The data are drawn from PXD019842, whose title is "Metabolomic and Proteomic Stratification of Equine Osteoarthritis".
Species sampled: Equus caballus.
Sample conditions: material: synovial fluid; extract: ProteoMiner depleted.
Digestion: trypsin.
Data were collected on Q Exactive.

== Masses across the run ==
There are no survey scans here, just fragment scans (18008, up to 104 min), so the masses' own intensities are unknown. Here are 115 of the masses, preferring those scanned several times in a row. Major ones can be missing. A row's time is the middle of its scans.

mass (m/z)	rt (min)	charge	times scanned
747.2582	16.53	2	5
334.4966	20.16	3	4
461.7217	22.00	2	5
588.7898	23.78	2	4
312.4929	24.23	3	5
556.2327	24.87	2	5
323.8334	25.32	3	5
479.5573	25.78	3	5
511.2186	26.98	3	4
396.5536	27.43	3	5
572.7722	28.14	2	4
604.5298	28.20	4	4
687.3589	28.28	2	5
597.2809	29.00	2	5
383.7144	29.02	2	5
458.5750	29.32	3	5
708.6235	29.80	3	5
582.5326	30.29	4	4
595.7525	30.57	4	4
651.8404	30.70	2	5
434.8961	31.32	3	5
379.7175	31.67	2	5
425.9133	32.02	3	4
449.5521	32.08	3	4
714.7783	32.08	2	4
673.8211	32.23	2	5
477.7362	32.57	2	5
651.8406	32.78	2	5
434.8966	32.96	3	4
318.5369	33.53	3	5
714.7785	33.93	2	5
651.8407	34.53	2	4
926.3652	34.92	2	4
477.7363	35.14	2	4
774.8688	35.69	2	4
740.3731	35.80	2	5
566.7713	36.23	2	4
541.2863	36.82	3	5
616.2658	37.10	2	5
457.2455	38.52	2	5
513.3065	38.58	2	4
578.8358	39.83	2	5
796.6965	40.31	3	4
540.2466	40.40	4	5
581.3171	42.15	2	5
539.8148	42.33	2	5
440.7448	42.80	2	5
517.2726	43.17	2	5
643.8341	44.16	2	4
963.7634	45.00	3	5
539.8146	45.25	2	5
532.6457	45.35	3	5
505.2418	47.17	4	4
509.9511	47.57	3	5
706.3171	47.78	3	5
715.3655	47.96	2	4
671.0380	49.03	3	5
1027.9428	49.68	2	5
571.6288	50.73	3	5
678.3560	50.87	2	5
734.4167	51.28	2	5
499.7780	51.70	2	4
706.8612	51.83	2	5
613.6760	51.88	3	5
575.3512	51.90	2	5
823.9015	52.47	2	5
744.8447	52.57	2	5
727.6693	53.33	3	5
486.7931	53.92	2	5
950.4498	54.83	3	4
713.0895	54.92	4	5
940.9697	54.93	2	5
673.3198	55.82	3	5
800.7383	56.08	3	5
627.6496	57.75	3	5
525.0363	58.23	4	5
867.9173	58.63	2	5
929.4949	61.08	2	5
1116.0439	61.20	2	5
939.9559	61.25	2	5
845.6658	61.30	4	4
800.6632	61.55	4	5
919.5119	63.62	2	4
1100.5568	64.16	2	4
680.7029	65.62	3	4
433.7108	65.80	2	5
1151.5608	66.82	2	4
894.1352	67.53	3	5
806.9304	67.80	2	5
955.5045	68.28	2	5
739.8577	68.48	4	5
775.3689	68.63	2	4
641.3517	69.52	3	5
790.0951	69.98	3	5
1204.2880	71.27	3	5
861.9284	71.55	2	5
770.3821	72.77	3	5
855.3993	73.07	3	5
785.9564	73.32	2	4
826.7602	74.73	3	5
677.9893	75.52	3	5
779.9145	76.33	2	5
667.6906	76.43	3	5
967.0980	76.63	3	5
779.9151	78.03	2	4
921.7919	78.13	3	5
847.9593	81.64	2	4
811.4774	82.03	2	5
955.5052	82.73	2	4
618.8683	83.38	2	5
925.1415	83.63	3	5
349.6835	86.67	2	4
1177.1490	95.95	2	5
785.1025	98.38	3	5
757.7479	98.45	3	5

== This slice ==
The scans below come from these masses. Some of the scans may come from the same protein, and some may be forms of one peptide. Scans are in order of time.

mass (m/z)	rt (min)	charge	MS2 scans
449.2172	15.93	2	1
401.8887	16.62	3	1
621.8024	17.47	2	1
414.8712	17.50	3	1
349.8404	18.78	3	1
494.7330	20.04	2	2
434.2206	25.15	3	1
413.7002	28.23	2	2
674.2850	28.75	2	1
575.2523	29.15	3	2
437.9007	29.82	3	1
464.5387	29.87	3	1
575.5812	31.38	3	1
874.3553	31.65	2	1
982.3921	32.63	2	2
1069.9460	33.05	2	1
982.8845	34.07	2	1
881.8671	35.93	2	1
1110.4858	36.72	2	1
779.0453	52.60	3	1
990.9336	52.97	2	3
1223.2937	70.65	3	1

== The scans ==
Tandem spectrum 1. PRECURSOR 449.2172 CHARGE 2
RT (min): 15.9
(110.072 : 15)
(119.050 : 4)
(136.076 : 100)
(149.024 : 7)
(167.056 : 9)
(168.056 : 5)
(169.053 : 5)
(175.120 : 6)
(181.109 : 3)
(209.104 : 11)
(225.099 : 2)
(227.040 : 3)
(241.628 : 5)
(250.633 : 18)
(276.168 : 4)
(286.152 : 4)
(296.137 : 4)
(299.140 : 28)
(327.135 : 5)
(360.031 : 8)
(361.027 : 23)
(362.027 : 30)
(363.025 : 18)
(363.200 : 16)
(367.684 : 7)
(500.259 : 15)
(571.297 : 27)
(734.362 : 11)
Peaks accounted for:
175.120,y(1)+
276.168,y(2)+
363.200,y(3)+
500.259,y(4)+
250.633,y(4)++
571.297,y(5)+
286.152,y(5)++
734.362,y(6)+
367.684,y(6)++
327.135,b(2)+
241.628,y(4)-H2O++
299.140,a(2)+
181.109,internal AH-CO
209.104,internal AH
225.099,internal HS
296.137,internal AHS
110.072,imm H
136.076,imm Y
Rank 1: YYAHSTR
Posterior probability: 0.99
Runners-up: n/a

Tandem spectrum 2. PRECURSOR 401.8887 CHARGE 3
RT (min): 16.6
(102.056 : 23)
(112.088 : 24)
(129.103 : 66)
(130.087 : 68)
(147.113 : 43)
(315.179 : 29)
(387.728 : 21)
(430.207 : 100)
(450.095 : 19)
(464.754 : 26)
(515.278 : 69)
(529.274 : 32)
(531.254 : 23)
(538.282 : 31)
Peaks accounted for:
147.113,y(1)+
387.728,y(6)++
315.179,b(3)+
430.207,b(4)+
531.254,b(5)+
464.754,b(8)++
529.274,b(9)++
129.103,y(1)-H2O+
130.087,y(1)-NH3+
102.056,imm E
112.088,imm R-NH3
Rank 1: RSADTLRQEK
Posterior probability: 0.99
Runners-up: n/a

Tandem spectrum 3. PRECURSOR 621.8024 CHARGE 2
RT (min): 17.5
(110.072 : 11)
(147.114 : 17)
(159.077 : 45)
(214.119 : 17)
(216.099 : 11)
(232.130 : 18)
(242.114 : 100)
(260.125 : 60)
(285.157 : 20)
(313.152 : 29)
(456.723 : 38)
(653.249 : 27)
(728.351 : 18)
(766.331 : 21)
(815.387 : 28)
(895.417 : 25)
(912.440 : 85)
Peaks accounted for:
147.114,y(1)+
728.351,y(6)+
815.387,y(7)+
912.440,y(8)+
456.723,y(8)++
159.077,b(2)+
260.125,b(3)+
895.417,y(8)-NH3+
242.114,b(3)-H2O+
313.152,b(4)-H2O+
232.130,a(3)+
653.249,internal PSC(cam)GNH
110.072,imm H
Rank 1: TGTAPSC(cam)GNHIK
Posterior probability: 0.99
Runners-up: n/a

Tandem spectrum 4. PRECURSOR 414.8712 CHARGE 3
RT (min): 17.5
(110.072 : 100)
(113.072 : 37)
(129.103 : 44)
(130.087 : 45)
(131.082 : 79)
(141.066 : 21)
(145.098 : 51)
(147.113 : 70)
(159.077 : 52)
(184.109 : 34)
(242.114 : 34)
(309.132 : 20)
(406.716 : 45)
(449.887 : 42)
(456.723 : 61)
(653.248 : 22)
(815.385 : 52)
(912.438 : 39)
The same neutral mass as scan 3, in a different charge state and at about the same time. The peaks in common include that scan's b(2)+, y(1)+, y(7)+, y(8)+ and y(8)++.
Peaks accounted for:
147.113,y(1)+
815.385,y(7)+
912.438,y(8)+
456.723,y(8)++
159.077,b(2)+
129.103,y(1)-H2O+
130.087,y(1)-NH3+
141.066,b(2)-H2O+
242.114,b(3)-H2O+
131.082,a(2)+
309.132,internal GNH
653.248,internal PSC(cam)GNH
110.072,imm H
Rank 1: TGTAPSC(cam)GNHIK
Posterior probability: 0.90
Runners-up: n/a

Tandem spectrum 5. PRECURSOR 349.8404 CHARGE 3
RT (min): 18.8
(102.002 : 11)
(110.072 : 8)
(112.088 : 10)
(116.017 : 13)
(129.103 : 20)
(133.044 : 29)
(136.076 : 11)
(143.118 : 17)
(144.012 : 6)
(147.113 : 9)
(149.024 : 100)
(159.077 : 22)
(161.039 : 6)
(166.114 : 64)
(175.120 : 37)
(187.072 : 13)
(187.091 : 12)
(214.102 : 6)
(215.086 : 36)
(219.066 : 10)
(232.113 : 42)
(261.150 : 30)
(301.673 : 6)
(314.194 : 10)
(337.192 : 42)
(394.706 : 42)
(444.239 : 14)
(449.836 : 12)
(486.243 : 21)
Peaks accounted for:
175.120,y(1)+
166.114,y(2)++
301.673,y(5)++
337.192,y(6)++
394.706,y(7)++
444.239,y(8)++
314.194,y(2)-NH3+
486.243,y(4)-NH3+
133.044,a(1)+
232.113,a(2)+
159.077,internal DA-CO
187.072,internal DA
112.088,imm R-NH3
Rank 1: C(cam)VDAVGDRR
Posterior probability: 0.99
Runners-up: n/a

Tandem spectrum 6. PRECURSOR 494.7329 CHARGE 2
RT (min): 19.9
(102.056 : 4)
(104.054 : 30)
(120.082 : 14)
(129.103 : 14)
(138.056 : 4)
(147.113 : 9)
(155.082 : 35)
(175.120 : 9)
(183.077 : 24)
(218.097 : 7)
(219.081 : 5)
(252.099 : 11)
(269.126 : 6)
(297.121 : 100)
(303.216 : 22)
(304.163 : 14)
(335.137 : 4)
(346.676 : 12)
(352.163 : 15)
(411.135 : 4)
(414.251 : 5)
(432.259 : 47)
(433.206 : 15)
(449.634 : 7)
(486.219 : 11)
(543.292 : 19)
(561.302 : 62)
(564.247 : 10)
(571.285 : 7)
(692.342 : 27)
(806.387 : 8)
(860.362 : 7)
Peaks accounted for:
147.113,y(1)+
303.216,y(2)+
432.259,y(3)+
561.302,y(4)+
692.342,y(5)+
346.676,y(5)++
806.387,y(6)+
183.077,b(2)+
297.121,b(3)+
129.103,y(1)-H2O+
414.251,y(3)-H2O+
543.292,y(4)-H2O+
411.135,b(4)-NH3+
155.082,a(2)+
269.126,a(3)+
486.219,prec-NH3++
102.056,imm E
104.054,imm M
Rank 1: (pyro)-QANMEERK
Posterior probability: 0.99
Runners-up: n/a

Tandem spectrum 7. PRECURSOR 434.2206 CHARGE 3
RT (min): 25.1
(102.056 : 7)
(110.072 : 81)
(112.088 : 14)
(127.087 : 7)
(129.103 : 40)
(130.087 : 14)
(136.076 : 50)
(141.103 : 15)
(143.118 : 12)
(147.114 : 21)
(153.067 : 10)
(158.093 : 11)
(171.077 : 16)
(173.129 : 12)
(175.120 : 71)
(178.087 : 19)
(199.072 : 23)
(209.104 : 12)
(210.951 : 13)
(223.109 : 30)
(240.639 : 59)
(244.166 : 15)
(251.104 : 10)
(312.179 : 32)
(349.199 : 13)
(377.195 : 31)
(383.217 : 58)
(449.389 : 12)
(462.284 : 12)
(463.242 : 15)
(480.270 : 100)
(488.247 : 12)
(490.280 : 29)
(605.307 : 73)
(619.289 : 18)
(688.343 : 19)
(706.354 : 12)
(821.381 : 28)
Peaks accounted for:
175.120,y(1)+
312.179,y(2)+
383.217,y(3)+
480.270,y(4)+
240.639,y(4)++
377.195,b(2)+
490.280,b(3)+
605.307,b(4)+
706.354,b(5)+
821.381,b(6)+
158.093,y(1)-NH3+
463.242,y(4)-NH3+
688.343,b(5)-H2O+
349.199,a(2)+
462.284,a(3)+
209.104,internal AH
110.072,imm H
112.088,imm R-NH3
136.076,imm Y
Rank 1: (cam)-RYIDTDPAHR
Posterior probability: 0.65
Runners-up: n/a

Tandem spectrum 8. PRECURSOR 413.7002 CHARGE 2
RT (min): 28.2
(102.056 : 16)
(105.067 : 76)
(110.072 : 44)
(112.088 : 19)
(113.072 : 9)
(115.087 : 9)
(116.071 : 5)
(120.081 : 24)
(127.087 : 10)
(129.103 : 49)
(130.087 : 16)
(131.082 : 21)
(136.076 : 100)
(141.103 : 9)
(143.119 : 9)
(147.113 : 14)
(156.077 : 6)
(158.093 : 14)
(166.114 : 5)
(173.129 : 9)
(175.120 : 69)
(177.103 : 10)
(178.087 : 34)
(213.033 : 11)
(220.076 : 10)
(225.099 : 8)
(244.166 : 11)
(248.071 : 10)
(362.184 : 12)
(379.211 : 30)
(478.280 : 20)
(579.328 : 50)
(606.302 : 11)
Peaks accounted for:
175.120,y(1)+
379.211,y(3)+
478.280,y(4)+
579.328,y(5)+
248.071,b(2)+
158.093,y(1)-NH3+
362.184,y(3)-NH3+
220.076,a(2)+
112.088,imm R-NH3
120.081,imm F
Rank 1: SC(cam)TVGFR
Posterior probability: 0.95
Runners-up: n/a

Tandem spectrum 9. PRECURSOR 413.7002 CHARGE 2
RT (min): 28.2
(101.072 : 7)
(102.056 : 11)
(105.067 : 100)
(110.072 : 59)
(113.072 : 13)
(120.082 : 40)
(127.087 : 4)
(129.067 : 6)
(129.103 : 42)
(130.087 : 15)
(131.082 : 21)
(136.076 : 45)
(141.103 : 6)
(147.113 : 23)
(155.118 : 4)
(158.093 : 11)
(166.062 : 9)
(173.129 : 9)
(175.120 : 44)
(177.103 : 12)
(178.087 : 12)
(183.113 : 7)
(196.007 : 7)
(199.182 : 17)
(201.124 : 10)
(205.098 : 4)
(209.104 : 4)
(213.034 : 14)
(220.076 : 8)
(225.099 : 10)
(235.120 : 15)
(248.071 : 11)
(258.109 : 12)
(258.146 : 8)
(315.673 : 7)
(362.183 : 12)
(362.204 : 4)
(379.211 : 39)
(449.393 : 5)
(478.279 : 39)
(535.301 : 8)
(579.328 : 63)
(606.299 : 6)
The same precursor as scan 8 and at about the same time. Shared peaks include scan 8's b(2)+, y(1)+, y(3)+, y(4)+ and y(5)+.
Peaks accounted for:
175.120,y(1)+
379.211,y(3)+
478.279,y(4)+
579.328,y(5)+
248.071,b(2)+
158.093,y(1)-NH3+
362.183,y(3)-NH3+
220.076,a(2)+
258.146,internal TVG
120.082,imm F
Rank 1: SC(cam)TVGFR
Posterior probability: 0.95
Runners-up: n/a

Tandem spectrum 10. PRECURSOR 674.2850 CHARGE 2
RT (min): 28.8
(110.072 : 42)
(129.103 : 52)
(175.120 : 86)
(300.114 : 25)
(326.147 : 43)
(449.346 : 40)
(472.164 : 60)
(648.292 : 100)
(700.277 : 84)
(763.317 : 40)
Peaks accounted for:
175.120,y(1)+
648.292,y(6)+
763.317,y(7)+
300.114,b(2)+
472.164,b(4)+
700.277,b(6)+
Rank 1: C(pyrocam)RGDLDC(cam)GAGQR
Posterior probability: 0.40
Runners-up: n/a

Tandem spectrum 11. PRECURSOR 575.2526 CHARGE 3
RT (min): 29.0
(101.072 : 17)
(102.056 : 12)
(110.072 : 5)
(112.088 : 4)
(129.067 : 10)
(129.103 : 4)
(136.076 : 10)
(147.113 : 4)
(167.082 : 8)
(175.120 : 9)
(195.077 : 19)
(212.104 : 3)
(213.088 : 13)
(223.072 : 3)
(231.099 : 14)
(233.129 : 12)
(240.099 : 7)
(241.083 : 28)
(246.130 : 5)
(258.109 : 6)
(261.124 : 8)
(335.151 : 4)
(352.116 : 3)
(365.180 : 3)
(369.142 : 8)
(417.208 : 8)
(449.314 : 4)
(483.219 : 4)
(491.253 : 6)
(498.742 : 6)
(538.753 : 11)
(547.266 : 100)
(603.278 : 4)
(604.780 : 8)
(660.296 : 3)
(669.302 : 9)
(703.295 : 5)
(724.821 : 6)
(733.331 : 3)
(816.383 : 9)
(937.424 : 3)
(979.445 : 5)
Peaks accounted for:
175.120,y(1)+
335.151,y(2)+
491.253,y(3)+
246.130,y(3)++
417.208,y(6)++
498.742,y(7)++
547.266,y(8)++
604.780,y(9)++
669.302,y(10)++
733.331,y(11)++
703.295,y(5)-NH3+
816.383,y(6)-NH3+
979.445,y(7)-NH3+
538.753,y(8)-NH3++
660.296,y(10)-H2O++
724.821,y(11)-NH3++
241.083,b(2)-H2O+
369.142,b(3)-H2O+
102.056,a(1)+
231.099,a(2)+
213.088,internal DP
233.129,internal PY-CO
240.099,internal EQ-H2O
258.109,internal EQ
261.124,internal PY
603.278,internal PYLND
101.072,imm Q
112.088,imm R-NH3
136.076,imm Y
Rank 1: EEQEDPYLNDRC(cam)R
Posterior probability: 0.99
Runners-up: n/a

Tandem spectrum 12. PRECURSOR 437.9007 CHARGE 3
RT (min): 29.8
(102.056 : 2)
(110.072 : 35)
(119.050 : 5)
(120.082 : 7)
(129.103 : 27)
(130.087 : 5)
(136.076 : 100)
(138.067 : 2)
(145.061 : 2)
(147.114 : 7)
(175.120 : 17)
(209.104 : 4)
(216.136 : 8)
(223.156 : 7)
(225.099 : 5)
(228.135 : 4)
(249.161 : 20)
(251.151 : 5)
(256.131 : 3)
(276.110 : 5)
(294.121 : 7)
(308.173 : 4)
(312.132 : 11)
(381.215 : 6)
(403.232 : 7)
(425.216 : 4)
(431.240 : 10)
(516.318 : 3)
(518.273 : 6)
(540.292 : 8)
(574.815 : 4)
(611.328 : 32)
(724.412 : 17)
Peaks accounted for:
175.120,y(1)+
403.232,y(3)+
540.292,y(4)+
611.328,y(5)+
724.412,y(6)+
431.240,y(7)++
518.273,y(9)++
574.815,y(10)++
249.161,a(2)+
209.104,internal AH
223.156,internal HI-CO
225.099,internal SH
251.151,internal HI
294.121,internal SSH-H2O
308.173,internal AHV
312.132,internal SSH
425.216,internal LSSH
102.056,imm E
110.072,imm H
136.076,imm Y
Rank 1: YLSSHIAHVER
Posterior probability: 0.99
Runners-up: n/a

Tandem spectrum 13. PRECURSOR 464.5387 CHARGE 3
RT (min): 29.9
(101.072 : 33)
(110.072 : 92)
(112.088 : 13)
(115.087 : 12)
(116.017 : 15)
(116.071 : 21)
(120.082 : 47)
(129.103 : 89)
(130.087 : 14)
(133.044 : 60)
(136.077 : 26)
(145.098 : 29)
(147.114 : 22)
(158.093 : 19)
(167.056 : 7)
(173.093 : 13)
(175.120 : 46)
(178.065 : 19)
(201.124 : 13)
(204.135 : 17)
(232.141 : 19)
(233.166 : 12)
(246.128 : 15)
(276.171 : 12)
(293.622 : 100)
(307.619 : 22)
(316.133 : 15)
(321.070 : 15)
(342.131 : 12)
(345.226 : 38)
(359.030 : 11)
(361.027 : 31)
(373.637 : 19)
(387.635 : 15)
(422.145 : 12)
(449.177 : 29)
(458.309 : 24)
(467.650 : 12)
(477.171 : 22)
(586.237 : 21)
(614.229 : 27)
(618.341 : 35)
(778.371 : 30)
Peaks accounted for:
175.120,y(1)+
232.141,y(2)+
345.226,y(3)+
458.309,y(4)+
618.341,y(5)+
778.371,y(6)+
477.171,b(3)+
614.229,b(4)+
307.619,b(4)++
387.635,b(5)++
467.650,b(6)++
158.093,y(1)-NH3+
449.177,a(3)+
586.237,a(4)+
110.072,imm H
112.088,imm R-NH3
133.044,imm C(cam)
Rank 1: RC(cam)C(cam)HC(cam)C(cam)LLGR
Posterior probability: 0.99
Runners-up: n/a

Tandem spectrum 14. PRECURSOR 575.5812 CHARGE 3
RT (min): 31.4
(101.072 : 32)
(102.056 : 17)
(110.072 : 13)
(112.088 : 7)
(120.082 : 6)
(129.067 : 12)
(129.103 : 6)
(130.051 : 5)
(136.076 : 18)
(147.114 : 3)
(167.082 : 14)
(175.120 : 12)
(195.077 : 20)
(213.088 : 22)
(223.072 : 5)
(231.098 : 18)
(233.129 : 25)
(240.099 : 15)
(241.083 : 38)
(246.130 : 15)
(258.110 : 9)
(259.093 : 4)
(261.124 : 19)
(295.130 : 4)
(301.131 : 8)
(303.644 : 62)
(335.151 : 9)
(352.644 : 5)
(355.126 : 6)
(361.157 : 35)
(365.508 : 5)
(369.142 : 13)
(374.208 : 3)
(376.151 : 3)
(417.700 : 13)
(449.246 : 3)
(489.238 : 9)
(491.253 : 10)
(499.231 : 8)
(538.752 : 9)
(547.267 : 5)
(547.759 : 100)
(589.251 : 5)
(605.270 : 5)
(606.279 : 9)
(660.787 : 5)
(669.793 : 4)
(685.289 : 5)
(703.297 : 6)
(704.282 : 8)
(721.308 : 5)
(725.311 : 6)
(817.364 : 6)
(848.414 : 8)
Compared with scan 11, this peptide measures about 0.99 Da heavier. The peaks in common include that scan's y(1)+, y(2)+, y(3)+ and y(3)++. Moved by the same mass, divided by the ion's charge: that scan's y(6)++ to 417.700, y(7)++ to 499.231, y(8)++ to 547.759, y(9)++ to 605.270, y(10)++ to 669.793.
Peaks accounted for:
175.120,y(1)+
335.151,y(2)+
491.253,y(3)+
246.130,y(3)++
606.279,y(4)+
303.644,y(4)++
721.308,y(5)+
361.157,y(5)++
417.700,y(6)++
499.231,y(7)++
547.759,y(8)++
605.270,y(9)++
669.793,y(10)++
259.093,b(2)+
589.251,y(4)-NH3+
295.130,y(4)-NH3++
703.297,y(5)-H2O+
704.282,y(5)-NH3+
352.644,y(5)-NH3++
817.364,y(6)-NH3+
538.752,y(8)-H2O++
660.787,y(10)-H2O++
725.311,y(11)-NH3++
241.083,b(2)-H2O+
369.142,b(3)-H2O+
102.056,a(1)+
231.098,a(2)+
213.088,internal DP
233.129,internal PY-CO
240.099,internal EQ-H2O
258.110,internal EQ
261.124,internal PY
374.208,internal PYL
376.151,internal DPY
489.238,internal DPYL
101.072,imm Q
112.088,imm R-NH3
136.076,imm Y
Rank 1: EEQEDPYLN(deam)DRC(cam)R
Posterior probability: 0.99
Runners-up: n/a

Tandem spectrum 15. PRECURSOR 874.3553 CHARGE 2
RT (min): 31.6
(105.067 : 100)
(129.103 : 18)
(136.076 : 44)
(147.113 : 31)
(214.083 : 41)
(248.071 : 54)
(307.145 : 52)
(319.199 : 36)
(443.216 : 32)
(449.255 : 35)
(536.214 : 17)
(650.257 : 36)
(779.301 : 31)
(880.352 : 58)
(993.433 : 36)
Peaks accounted for:
147.113,y(1)+
307.145,y(2)+
536.214,y(4)+
650.257,y(5)+
779.301,y(6)+
880.352,y(7)+
993.433,y(8)+
248.071,b(2)+
129.103,y(1)-H2O+
136.076,imm Y
Rank 1: SC(cam)GTGYELTENNDC(cam)K
Posterior probability: 0.99
Runners-up: n/a

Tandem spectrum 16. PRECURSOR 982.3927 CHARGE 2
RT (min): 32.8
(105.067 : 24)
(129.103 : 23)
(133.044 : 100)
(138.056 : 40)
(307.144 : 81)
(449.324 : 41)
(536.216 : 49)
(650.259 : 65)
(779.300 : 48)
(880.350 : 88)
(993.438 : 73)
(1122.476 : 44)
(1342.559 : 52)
Relative to scan 15, the neutral mass is about 216.07 Da heavier. Recurring here: scan 15's y(2)+, y(4)+, y(5)+, y(6)+, y(7)+ and y(8)+.
Peaks accounted for:
307.144,y(2)+
536.216,y(4)+
650.259,y(5)+
779.300,y(6)+
880.350,y(7)+
993.438,y(8)+
1122.476,y(9)+
1342.559,y(11)+
129.103,y(1)-H2O+
133.044,imm C(cam)
Rank 1: ESSC(cam)GTGYELTENNDC(cam)K
Posterior probability: 0.99
Runners-up: n/a

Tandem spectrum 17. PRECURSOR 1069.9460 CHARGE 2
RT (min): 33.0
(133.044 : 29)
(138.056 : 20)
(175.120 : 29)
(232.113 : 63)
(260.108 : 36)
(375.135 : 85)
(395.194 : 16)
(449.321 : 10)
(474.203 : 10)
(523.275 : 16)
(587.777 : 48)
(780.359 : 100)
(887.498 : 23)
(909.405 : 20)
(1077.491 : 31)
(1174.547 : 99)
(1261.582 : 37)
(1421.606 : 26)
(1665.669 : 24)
Peaks accounted for:
175.120,y(1)+
523.275,y(5)+
780.359,y(7)+
909.405,y(8)+
1077.491,y(10)+
1174.547,y(11)+
587.777,y(11)++
1261.582,y(12)+
1421.606,y(13)+
1665.669,y(15)+
260.108,b(2)+
375.135,b(3)+
474.203,b(4)+
133.044,a(1)+
232.113,a(2)+
395.194,internal PPAE
Rank 1: C(cam)VDVDEC(cam)SPPAEPC(cam)GPGHR
Posterior probability: 0.99
Runners-up: n/a

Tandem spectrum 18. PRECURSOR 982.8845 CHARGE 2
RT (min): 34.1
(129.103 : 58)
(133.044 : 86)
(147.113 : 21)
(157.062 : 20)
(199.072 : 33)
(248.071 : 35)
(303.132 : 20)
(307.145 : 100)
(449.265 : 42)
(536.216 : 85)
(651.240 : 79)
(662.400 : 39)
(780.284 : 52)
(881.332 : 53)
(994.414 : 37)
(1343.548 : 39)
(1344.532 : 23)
Compared with scan 16, the neutral mass is about 0.98 Da heavier. The peaks in common include scan 16's y(2)+ and y(4)+. Shifted by that mass: scan 16's y(5)+ to 651.240, y(6)+ to 780.284, y(7)+ to 881.332, y(8)+ to 994.414, y(11)+ to 1343.548.
Peaks accounted for:
147.113,y(1)+
307.145,y(2)+
536.216,y(4)+
651.240,y(5)+
780.284,y(6)+
881.332,y(7)+
994.414,y(8)+
1343.548,y(11)+
129.103,y(1)-H2O+
199.072,b(2)-H2O+
248.071,internal SC(cam)
133.044,imm C(cam)
Rank 1: ESSC(cam)GTGYELTEN(deam)NDC(cam)K
Posterior probability: 0.95
Runners-up: ESSC(cam)GTGYELTENN(deam)DC(cam)K, probability 0.05

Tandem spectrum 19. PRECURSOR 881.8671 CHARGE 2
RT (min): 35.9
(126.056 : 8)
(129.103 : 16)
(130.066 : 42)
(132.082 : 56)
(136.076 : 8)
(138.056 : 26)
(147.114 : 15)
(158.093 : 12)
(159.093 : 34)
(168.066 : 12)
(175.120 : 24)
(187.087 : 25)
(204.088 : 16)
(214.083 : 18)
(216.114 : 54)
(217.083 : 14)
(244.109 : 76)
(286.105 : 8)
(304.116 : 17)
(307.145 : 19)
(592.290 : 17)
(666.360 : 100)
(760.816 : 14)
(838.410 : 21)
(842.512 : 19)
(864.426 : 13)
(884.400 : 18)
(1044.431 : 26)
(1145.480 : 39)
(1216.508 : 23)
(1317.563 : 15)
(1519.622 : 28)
Peaks accounted for:
147.114,y(1)+
307.145,y(2)+
592.290,y(4)+
884.400,y(6)+
1044.431,y(7)+
1145.480,y(8)+
1216.508,y(9)+
1317.563,y(10)+
1519.622,y(12)+
244.109,b(2)+
129.103,y(1)-H2O+
216.114,a(2)+
217.083,internal DT
286.105,internal SDT-H2O
304.116,internal SDT
136.076,imm Y
159.093,imm W
Rank 1: GWSDTATC(cam)YEREC(cam)K
Posterior probability: 0.99
Runners-up: n/a

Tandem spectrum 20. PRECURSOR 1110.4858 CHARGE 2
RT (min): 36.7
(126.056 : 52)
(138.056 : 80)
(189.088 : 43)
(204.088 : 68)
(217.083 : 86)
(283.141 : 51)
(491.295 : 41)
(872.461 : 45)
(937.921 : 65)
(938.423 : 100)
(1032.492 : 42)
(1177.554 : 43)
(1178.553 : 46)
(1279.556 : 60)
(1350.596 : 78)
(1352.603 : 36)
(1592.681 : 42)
Peaks accounted for:
491.295,y(4)+
872.461,y(7)+
1032.492,y(8)+
1279.556,y(10)+
1350.596,y(11)+
1592.681,y(13)+
937.921,y(16)++
217.083,b(2)+
189.088,a(2)+
283.141,internal PAN
938.423,y(16)++ iso1
Rank 1: SEEPANNQASC(cam)C(cam)FSFTSRK
Posterior probability: 0.90
Runners-up: n/a

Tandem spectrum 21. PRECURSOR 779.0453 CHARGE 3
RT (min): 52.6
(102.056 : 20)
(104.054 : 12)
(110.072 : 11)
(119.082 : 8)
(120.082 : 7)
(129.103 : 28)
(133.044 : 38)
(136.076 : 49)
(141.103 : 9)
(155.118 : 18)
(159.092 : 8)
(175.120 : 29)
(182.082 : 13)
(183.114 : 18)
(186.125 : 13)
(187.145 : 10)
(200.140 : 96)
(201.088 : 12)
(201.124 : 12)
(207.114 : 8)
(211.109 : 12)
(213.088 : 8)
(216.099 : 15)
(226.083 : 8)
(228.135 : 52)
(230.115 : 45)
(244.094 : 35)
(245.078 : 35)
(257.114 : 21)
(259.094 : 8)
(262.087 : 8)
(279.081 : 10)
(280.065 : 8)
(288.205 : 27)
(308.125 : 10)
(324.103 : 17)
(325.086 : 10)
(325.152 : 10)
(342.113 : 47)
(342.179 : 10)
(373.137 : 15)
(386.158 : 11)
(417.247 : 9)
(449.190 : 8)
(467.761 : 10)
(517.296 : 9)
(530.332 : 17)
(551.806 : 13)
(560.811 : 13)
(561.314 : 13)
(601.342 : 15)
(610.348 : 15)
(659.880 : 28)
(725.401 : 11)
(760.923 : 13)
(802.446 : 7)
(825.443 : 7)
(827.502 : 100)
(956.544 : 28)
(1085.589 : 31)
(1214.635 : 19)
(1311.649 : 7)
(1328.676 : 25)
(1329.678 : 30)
Peaks accounted for:
182.082,y(1)+
342.113,y(2)+
201.124,b(2)+
467.761,b(9)++
517.296,b(10)++
560.811,b(11)++
610.348,b(12)++
659.880,b(13)++
725.401,b(14)++
760.923,b(15)++
825.443,b(16)++
324.103,y(2)-H2O+
183.114,b(2)-H2O+
551.806,b(11)-H2O++
601.342,b(12)-H2O++
244.094,internal ADG
373.137,internal EADG
102.056,imm E
104.054,imm M
110.072,imm H
133.044,imm C(cam)
136.076,imm Y
561.314,b(11)++ iso1
Rank 1: LSGKPTHVNVSVVMAEADGTC(cam)Y
Posterior probability: 0.99
Runners-up: n/a

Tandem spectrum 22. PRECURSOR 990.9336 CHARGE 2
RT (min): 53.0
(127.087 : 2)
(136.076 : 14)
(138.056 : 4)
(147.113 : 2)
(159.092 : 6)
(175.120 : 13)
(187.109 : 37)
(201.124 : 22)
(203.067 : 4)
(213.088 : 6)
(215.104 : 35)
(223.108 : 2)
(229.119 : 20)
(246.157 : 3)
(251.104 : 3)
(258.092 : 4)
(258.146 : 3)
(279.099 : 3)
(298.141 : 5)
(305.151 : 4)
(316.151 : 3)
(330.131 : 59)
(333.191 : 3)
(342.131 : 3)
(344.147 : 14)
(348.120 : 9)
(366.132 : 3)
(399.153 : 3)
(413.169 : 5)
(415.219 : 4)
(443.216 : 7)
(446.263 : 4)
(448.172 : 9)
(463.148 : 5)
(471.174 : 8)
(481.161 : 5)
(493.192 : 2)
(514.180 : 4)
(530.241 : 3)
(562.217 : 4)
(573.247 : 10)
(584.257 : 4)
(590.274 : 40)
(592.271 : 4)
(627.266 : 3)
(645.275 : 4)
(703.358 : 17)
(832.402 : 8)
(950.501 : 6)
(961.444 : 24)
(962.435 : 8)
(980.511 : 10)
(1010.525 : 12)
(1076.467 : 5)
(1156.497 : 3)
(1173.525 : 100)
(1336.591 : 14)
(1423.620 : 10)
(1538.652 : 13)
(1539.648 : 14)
Peaks accounted for:
175.120,y(1)+
246.157,y(2)+
333.191,y(3)+
590.274,y(5)+
703.358,y(6)+
832.402,y(7)+
961.444,y(8)+
1076.467,y(9)+
1173.525,y(10)+
1336.591,y(11)+
1423.620,y(12)+
1538.652,y(13)+
215.104,b(2)+
330.131,b(3)+
443.216,b(4)+
645.275,b(6)+
573.247,y(5)-NH3+
1156.497,y(10)-NH3+
627.266,b(6)-H2O+
187.109,a(2)+
415.219,a(4)+
201.124,internal DI-CO
203.067,internal DS
213.088,internal PD
223.108,internal SY-CO
229.119,internal DI
251.104,internal SY
258.092,internal PC(cam)
298.141,internal IDS-H2O
316.151,internal IDS
342.131,internal PDE
344.147,internal DID
348.120,internal DSY-H2O
366.132,internal DSY
471.174,internal PDEE
584.257,internal PDEEL
136.076,imm Y
1539.648,y(13)+ iso1
Rank 1: DVDIDSYPDEELPC(cam)SAR
Posterior probability: 0.99
Runners-up: n/a

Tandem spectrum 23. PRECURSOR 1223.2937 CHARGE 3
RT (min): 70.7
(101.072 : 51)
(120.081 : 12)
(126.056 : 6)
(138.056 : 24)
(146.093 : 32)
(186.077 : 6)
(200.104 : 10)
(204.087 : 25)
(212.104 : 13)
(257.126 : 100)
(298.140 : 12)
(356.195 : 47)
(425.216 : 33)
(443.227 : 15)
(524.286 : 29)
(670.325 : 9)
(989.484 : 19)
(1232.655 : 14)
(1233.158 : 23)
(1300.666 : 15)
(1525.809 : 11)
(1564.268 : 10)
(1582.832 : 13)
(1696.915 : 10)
Peaks accounted for:
989.484,y(9)+
1300.666,y(12)+
1525.809,y(14)+
1582.832,y(15)+
1232.655,y(23)++
257.126,b(2)+
356.195,b(3)+
443.227,b(4)+
425.216,b(4)-H2O+
524.286,b(5)-H2O+
101.072,a(1)+
298.140,internal AEP
670.325,internal PEAMLQ
120.081,imm F
1233.158,y(23)++ iso1
Rank 1: (cam)-AQVSVFEEGAEPEAMLQVLGPKPTLPEATEDTVK
Posterior probability: 0.40
Runners-up: n/a

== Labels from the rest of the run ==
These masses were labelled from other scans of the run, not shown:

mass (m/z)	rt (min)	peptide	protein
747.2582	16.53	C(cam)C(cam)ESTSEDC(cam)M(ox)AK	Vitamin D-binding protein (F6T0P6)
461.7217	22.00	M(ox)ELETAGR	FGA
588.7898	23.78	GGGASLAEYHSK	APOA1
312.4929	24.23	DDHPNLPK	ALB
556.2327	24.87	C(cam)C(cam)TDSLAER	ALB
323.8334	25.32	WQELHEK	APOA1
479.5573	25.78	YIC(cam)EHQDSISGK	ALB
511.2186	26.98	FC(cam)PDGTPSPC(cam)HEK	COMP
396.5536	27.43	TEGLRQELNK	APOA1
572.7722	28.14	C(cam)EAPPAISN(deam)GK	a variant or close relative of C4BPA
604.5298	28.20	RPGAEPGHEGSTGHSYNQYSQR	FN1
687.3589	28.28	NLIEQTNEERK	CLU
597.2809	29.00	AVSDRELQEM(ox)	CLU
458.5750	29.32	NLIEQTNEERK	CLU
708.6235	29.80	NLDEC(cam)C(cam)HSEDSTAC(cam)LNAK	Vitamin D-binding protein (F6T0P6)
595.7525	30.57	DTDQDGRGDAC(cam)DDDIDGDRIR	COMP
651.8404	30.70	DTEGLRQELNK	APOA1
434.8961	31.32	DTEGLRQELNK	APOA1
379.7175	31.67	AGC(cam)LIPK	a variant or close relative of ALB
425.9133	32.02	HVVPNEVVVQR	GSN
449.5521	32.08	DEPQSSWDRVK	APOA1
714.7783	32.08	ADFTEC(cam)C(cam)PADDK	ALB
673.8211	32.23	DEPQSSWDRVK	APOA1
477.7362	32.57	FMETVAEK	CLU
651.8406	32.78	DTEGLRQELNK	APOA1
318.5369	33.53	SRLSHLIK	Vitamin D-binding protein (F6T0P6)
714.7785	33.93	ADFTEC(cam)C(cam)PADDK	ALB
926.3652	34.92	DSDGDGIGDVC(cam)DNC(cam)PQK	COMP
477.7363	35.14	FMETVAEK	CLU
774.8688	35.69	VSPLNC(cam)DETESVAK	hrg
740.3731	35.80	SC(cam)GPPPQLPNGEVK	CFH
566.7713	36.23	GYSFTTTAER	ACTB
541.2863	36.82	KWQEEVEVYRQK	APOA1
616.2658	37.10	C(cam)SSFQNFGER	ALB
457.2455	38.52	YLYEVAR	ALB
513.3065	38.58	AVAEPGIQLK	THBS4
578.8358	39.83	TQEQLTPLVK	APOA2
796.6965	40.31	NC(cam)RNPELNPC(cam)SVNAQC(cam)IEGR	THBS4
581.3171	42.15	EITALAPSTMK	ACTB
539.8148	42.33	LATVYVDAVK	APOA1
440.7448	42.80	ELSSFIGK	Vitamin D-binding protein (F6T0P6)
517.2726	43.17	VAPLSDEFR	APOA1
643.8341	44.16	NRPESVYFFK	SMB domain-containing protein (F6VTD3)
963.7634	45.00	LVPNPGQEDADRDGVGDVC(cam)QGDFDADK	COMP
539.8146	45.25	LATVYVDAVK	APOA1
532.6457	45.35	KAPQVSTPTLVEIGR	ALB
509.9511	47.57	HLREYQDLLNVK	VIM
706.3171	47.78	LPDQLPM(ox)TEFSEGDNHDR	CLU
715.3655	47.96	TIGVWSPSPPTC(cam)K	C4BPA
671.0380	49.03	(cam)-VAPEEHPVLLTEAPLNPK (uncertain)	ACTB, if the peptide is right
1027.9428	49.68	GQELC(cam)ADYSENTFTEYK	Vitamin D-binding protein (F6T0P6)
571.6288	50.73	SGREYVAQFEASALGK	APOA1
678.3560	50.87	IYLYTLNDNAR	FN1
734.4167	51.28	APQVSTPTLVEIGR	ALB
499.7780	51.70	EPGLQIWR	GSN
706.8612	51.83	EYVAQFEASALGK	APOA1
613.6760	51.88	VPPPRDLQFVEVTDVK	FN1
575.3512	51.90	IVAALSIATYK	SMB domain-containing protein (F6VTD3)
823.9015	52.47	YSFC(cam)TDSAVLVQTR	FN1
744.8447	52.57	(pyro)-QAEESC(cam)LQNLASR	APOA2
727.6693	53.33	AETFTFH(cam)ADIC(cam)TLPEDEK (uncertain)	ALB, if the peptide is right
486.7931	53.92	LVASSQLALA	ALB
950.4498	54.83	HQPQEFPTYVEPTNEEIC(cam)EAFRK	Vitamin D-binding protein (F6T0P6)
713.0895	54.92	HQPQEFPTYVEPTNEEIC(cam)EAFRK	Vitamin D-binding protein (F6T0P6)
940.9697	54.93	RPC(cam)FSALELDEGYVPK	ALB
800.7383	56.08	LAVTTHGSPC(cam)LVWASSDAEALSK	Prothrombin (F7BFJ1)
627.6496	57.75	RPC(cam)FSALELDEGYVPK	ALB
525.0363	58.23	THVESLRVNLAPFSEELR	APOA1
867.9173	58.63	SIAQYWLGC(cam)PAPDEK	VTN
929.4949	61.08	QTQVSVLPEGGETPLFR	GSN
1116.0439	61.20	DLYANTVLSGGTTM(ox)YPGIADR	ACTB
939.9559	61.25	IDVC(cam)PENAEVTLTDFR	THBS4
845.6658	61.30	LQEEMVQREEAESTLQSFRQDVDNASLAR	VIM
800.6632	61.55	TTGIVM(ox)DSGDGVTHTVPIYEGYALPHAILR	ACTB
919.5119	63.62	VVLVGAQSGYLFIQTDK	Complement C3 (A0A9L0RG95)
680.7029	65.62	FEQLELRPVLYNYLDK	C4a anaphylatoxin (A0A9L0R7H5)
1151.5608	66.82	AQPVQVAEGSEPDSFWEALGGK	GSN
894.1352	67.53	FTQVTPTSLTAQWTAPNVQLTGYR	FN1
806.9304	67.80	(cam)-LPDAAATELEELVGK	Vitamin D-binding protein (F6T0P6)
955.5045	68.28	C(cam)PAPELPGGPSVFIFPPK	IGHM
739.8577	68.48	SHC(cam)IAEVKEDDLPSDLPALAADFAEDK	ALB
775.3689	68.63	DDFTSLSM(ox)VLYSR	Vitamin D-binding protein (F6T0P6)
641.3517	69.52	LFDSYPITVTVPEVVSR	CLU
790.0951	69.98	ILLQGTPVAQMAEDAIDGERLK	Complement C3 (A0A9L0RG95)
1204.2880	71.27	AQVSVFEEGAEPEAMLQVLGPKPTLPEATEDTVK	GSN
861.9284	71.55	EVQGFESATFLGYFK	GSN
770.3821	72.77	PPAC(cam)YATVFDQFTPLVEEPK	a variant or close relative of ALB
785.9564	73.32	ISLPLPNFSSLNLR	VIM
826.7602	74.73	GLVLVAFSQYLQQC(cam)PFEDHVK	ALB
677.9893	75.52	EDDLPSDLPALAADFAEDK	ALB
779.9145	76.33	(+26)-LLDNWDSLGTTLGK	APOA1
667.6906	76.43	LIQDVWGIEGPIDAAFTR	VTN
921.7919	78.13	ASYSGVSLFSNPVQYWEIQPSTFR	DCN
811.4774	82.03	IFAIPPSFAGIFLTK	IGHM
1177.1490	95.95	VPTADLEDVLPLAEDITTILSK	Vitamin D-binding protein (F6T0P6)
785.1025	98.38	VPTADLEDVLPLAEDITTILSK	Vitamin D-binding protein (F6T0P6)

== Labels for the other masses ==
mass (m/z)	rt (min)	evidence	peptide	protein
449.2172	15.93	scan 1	YYAHSTR	CFH
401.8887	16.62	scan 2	RSADTLRQEK	FBLN1
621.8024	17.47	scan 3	TGTAPSC(cam)GNHIK	CORO7
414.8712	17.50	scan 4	TGTAPSC(cam)GNHIK	CORO7
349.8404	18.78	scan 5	C(cam)VDAVGDRR	C9
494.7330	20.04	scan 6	(pyro)-QANMEERK	GSN
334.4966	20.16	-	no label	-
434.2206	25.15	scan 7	(cam)-RYIDTDPAHR (uncertain)	GSN, if the peptide is right
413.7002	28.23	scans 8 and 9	SC(cam)TVGFR	FBLN1
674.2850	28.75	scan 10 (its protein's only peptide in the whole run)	C(pyrocam)RGDLDC(cam)GAGQR (only a guess)	WAP domain-containing protein (A0A3Q2KWM2), if the peptide is right (rests on one peptide)
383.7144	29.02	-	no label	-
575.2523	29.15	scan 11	EEQEDPYLNDRC(cam)R	FBLN1
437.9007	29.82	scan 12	YLSSHIAHVER	GSN
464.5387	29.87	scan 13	RC(cam)C(cam)HC(cam)C(cam)LLGR	FBLN1
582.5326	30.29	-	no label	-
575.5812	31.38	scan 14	EEQEDPYLN(deam)DRC(cam)R	FBLN1
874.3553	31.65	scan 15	SC(cam)GTGYELTENNDC(cam)K	FBLN1
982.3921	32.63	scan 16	ESSC(cam)GTGYELTENNDC(cam)K	FBLN1
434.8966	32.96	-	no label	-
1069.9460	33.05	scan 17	C(cam)VDVDEC(cam)SPPAEPC(cam)GPGHR	FBLN1
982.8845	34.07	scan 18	ESSC(cam)GTGYELTEN(deam)NDC(cam)K (site uncertain)	FBLN1
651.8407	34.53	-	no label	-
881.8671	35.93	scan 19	GWSDTATC(cam)YEREC(cam)K	CFH
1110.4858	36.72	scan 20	SEEPANNQASC(cam)C(cam)FSFTSRK	C-C motif chemokine (F6RLX6)
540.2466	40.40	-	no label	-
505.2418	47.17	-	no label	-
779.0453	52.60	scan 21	LSGKPTHVNVSVVMAEADGTC(cam)Y	Ig-like domain-containing protein (H9GZV1)
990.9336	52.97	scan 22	DVDIDSYPDEELPC(cam)SAR	THBS4
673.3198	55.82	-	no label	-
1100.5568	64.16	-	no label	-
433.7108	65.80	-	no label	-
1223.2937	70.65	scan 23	(cam)-AQVSVFEEGAEPEAMLQVLGPKPTLPEATEDTVK (only a guess)	GSN, if the peptide is right
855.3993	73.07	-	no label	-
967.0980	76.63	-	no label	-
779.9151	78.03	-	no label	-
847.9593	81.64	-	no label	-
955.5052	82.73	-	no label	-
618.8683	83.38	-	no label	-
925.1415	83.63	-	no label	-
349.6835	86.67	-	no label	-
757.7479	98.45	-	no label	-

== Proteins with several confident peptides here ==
- Scans 1 and 19: 2 peptides of Complement factor H (CFH, F7E3H8). These scans cover residues 565-578 and 904-910 of its 1192 residues.
- Scans 2, 8, 9, 11, 13, 14, 15, 16, 17 and 18: 7 peptides of Fibulin-1 (FBLN1, A0A3Q2GXX5). These scans cover residues 107-116, 171-183, 247-263, 356-374, 427-433 and 564-573 of its 705 residues.
- Scans 6 and 12: 2 peptides of Gelsolin (GSN, Q28372). These scans cover residues 298-305 and 358-368 of its 731 residues. Scans 7 and 23 may belong here too.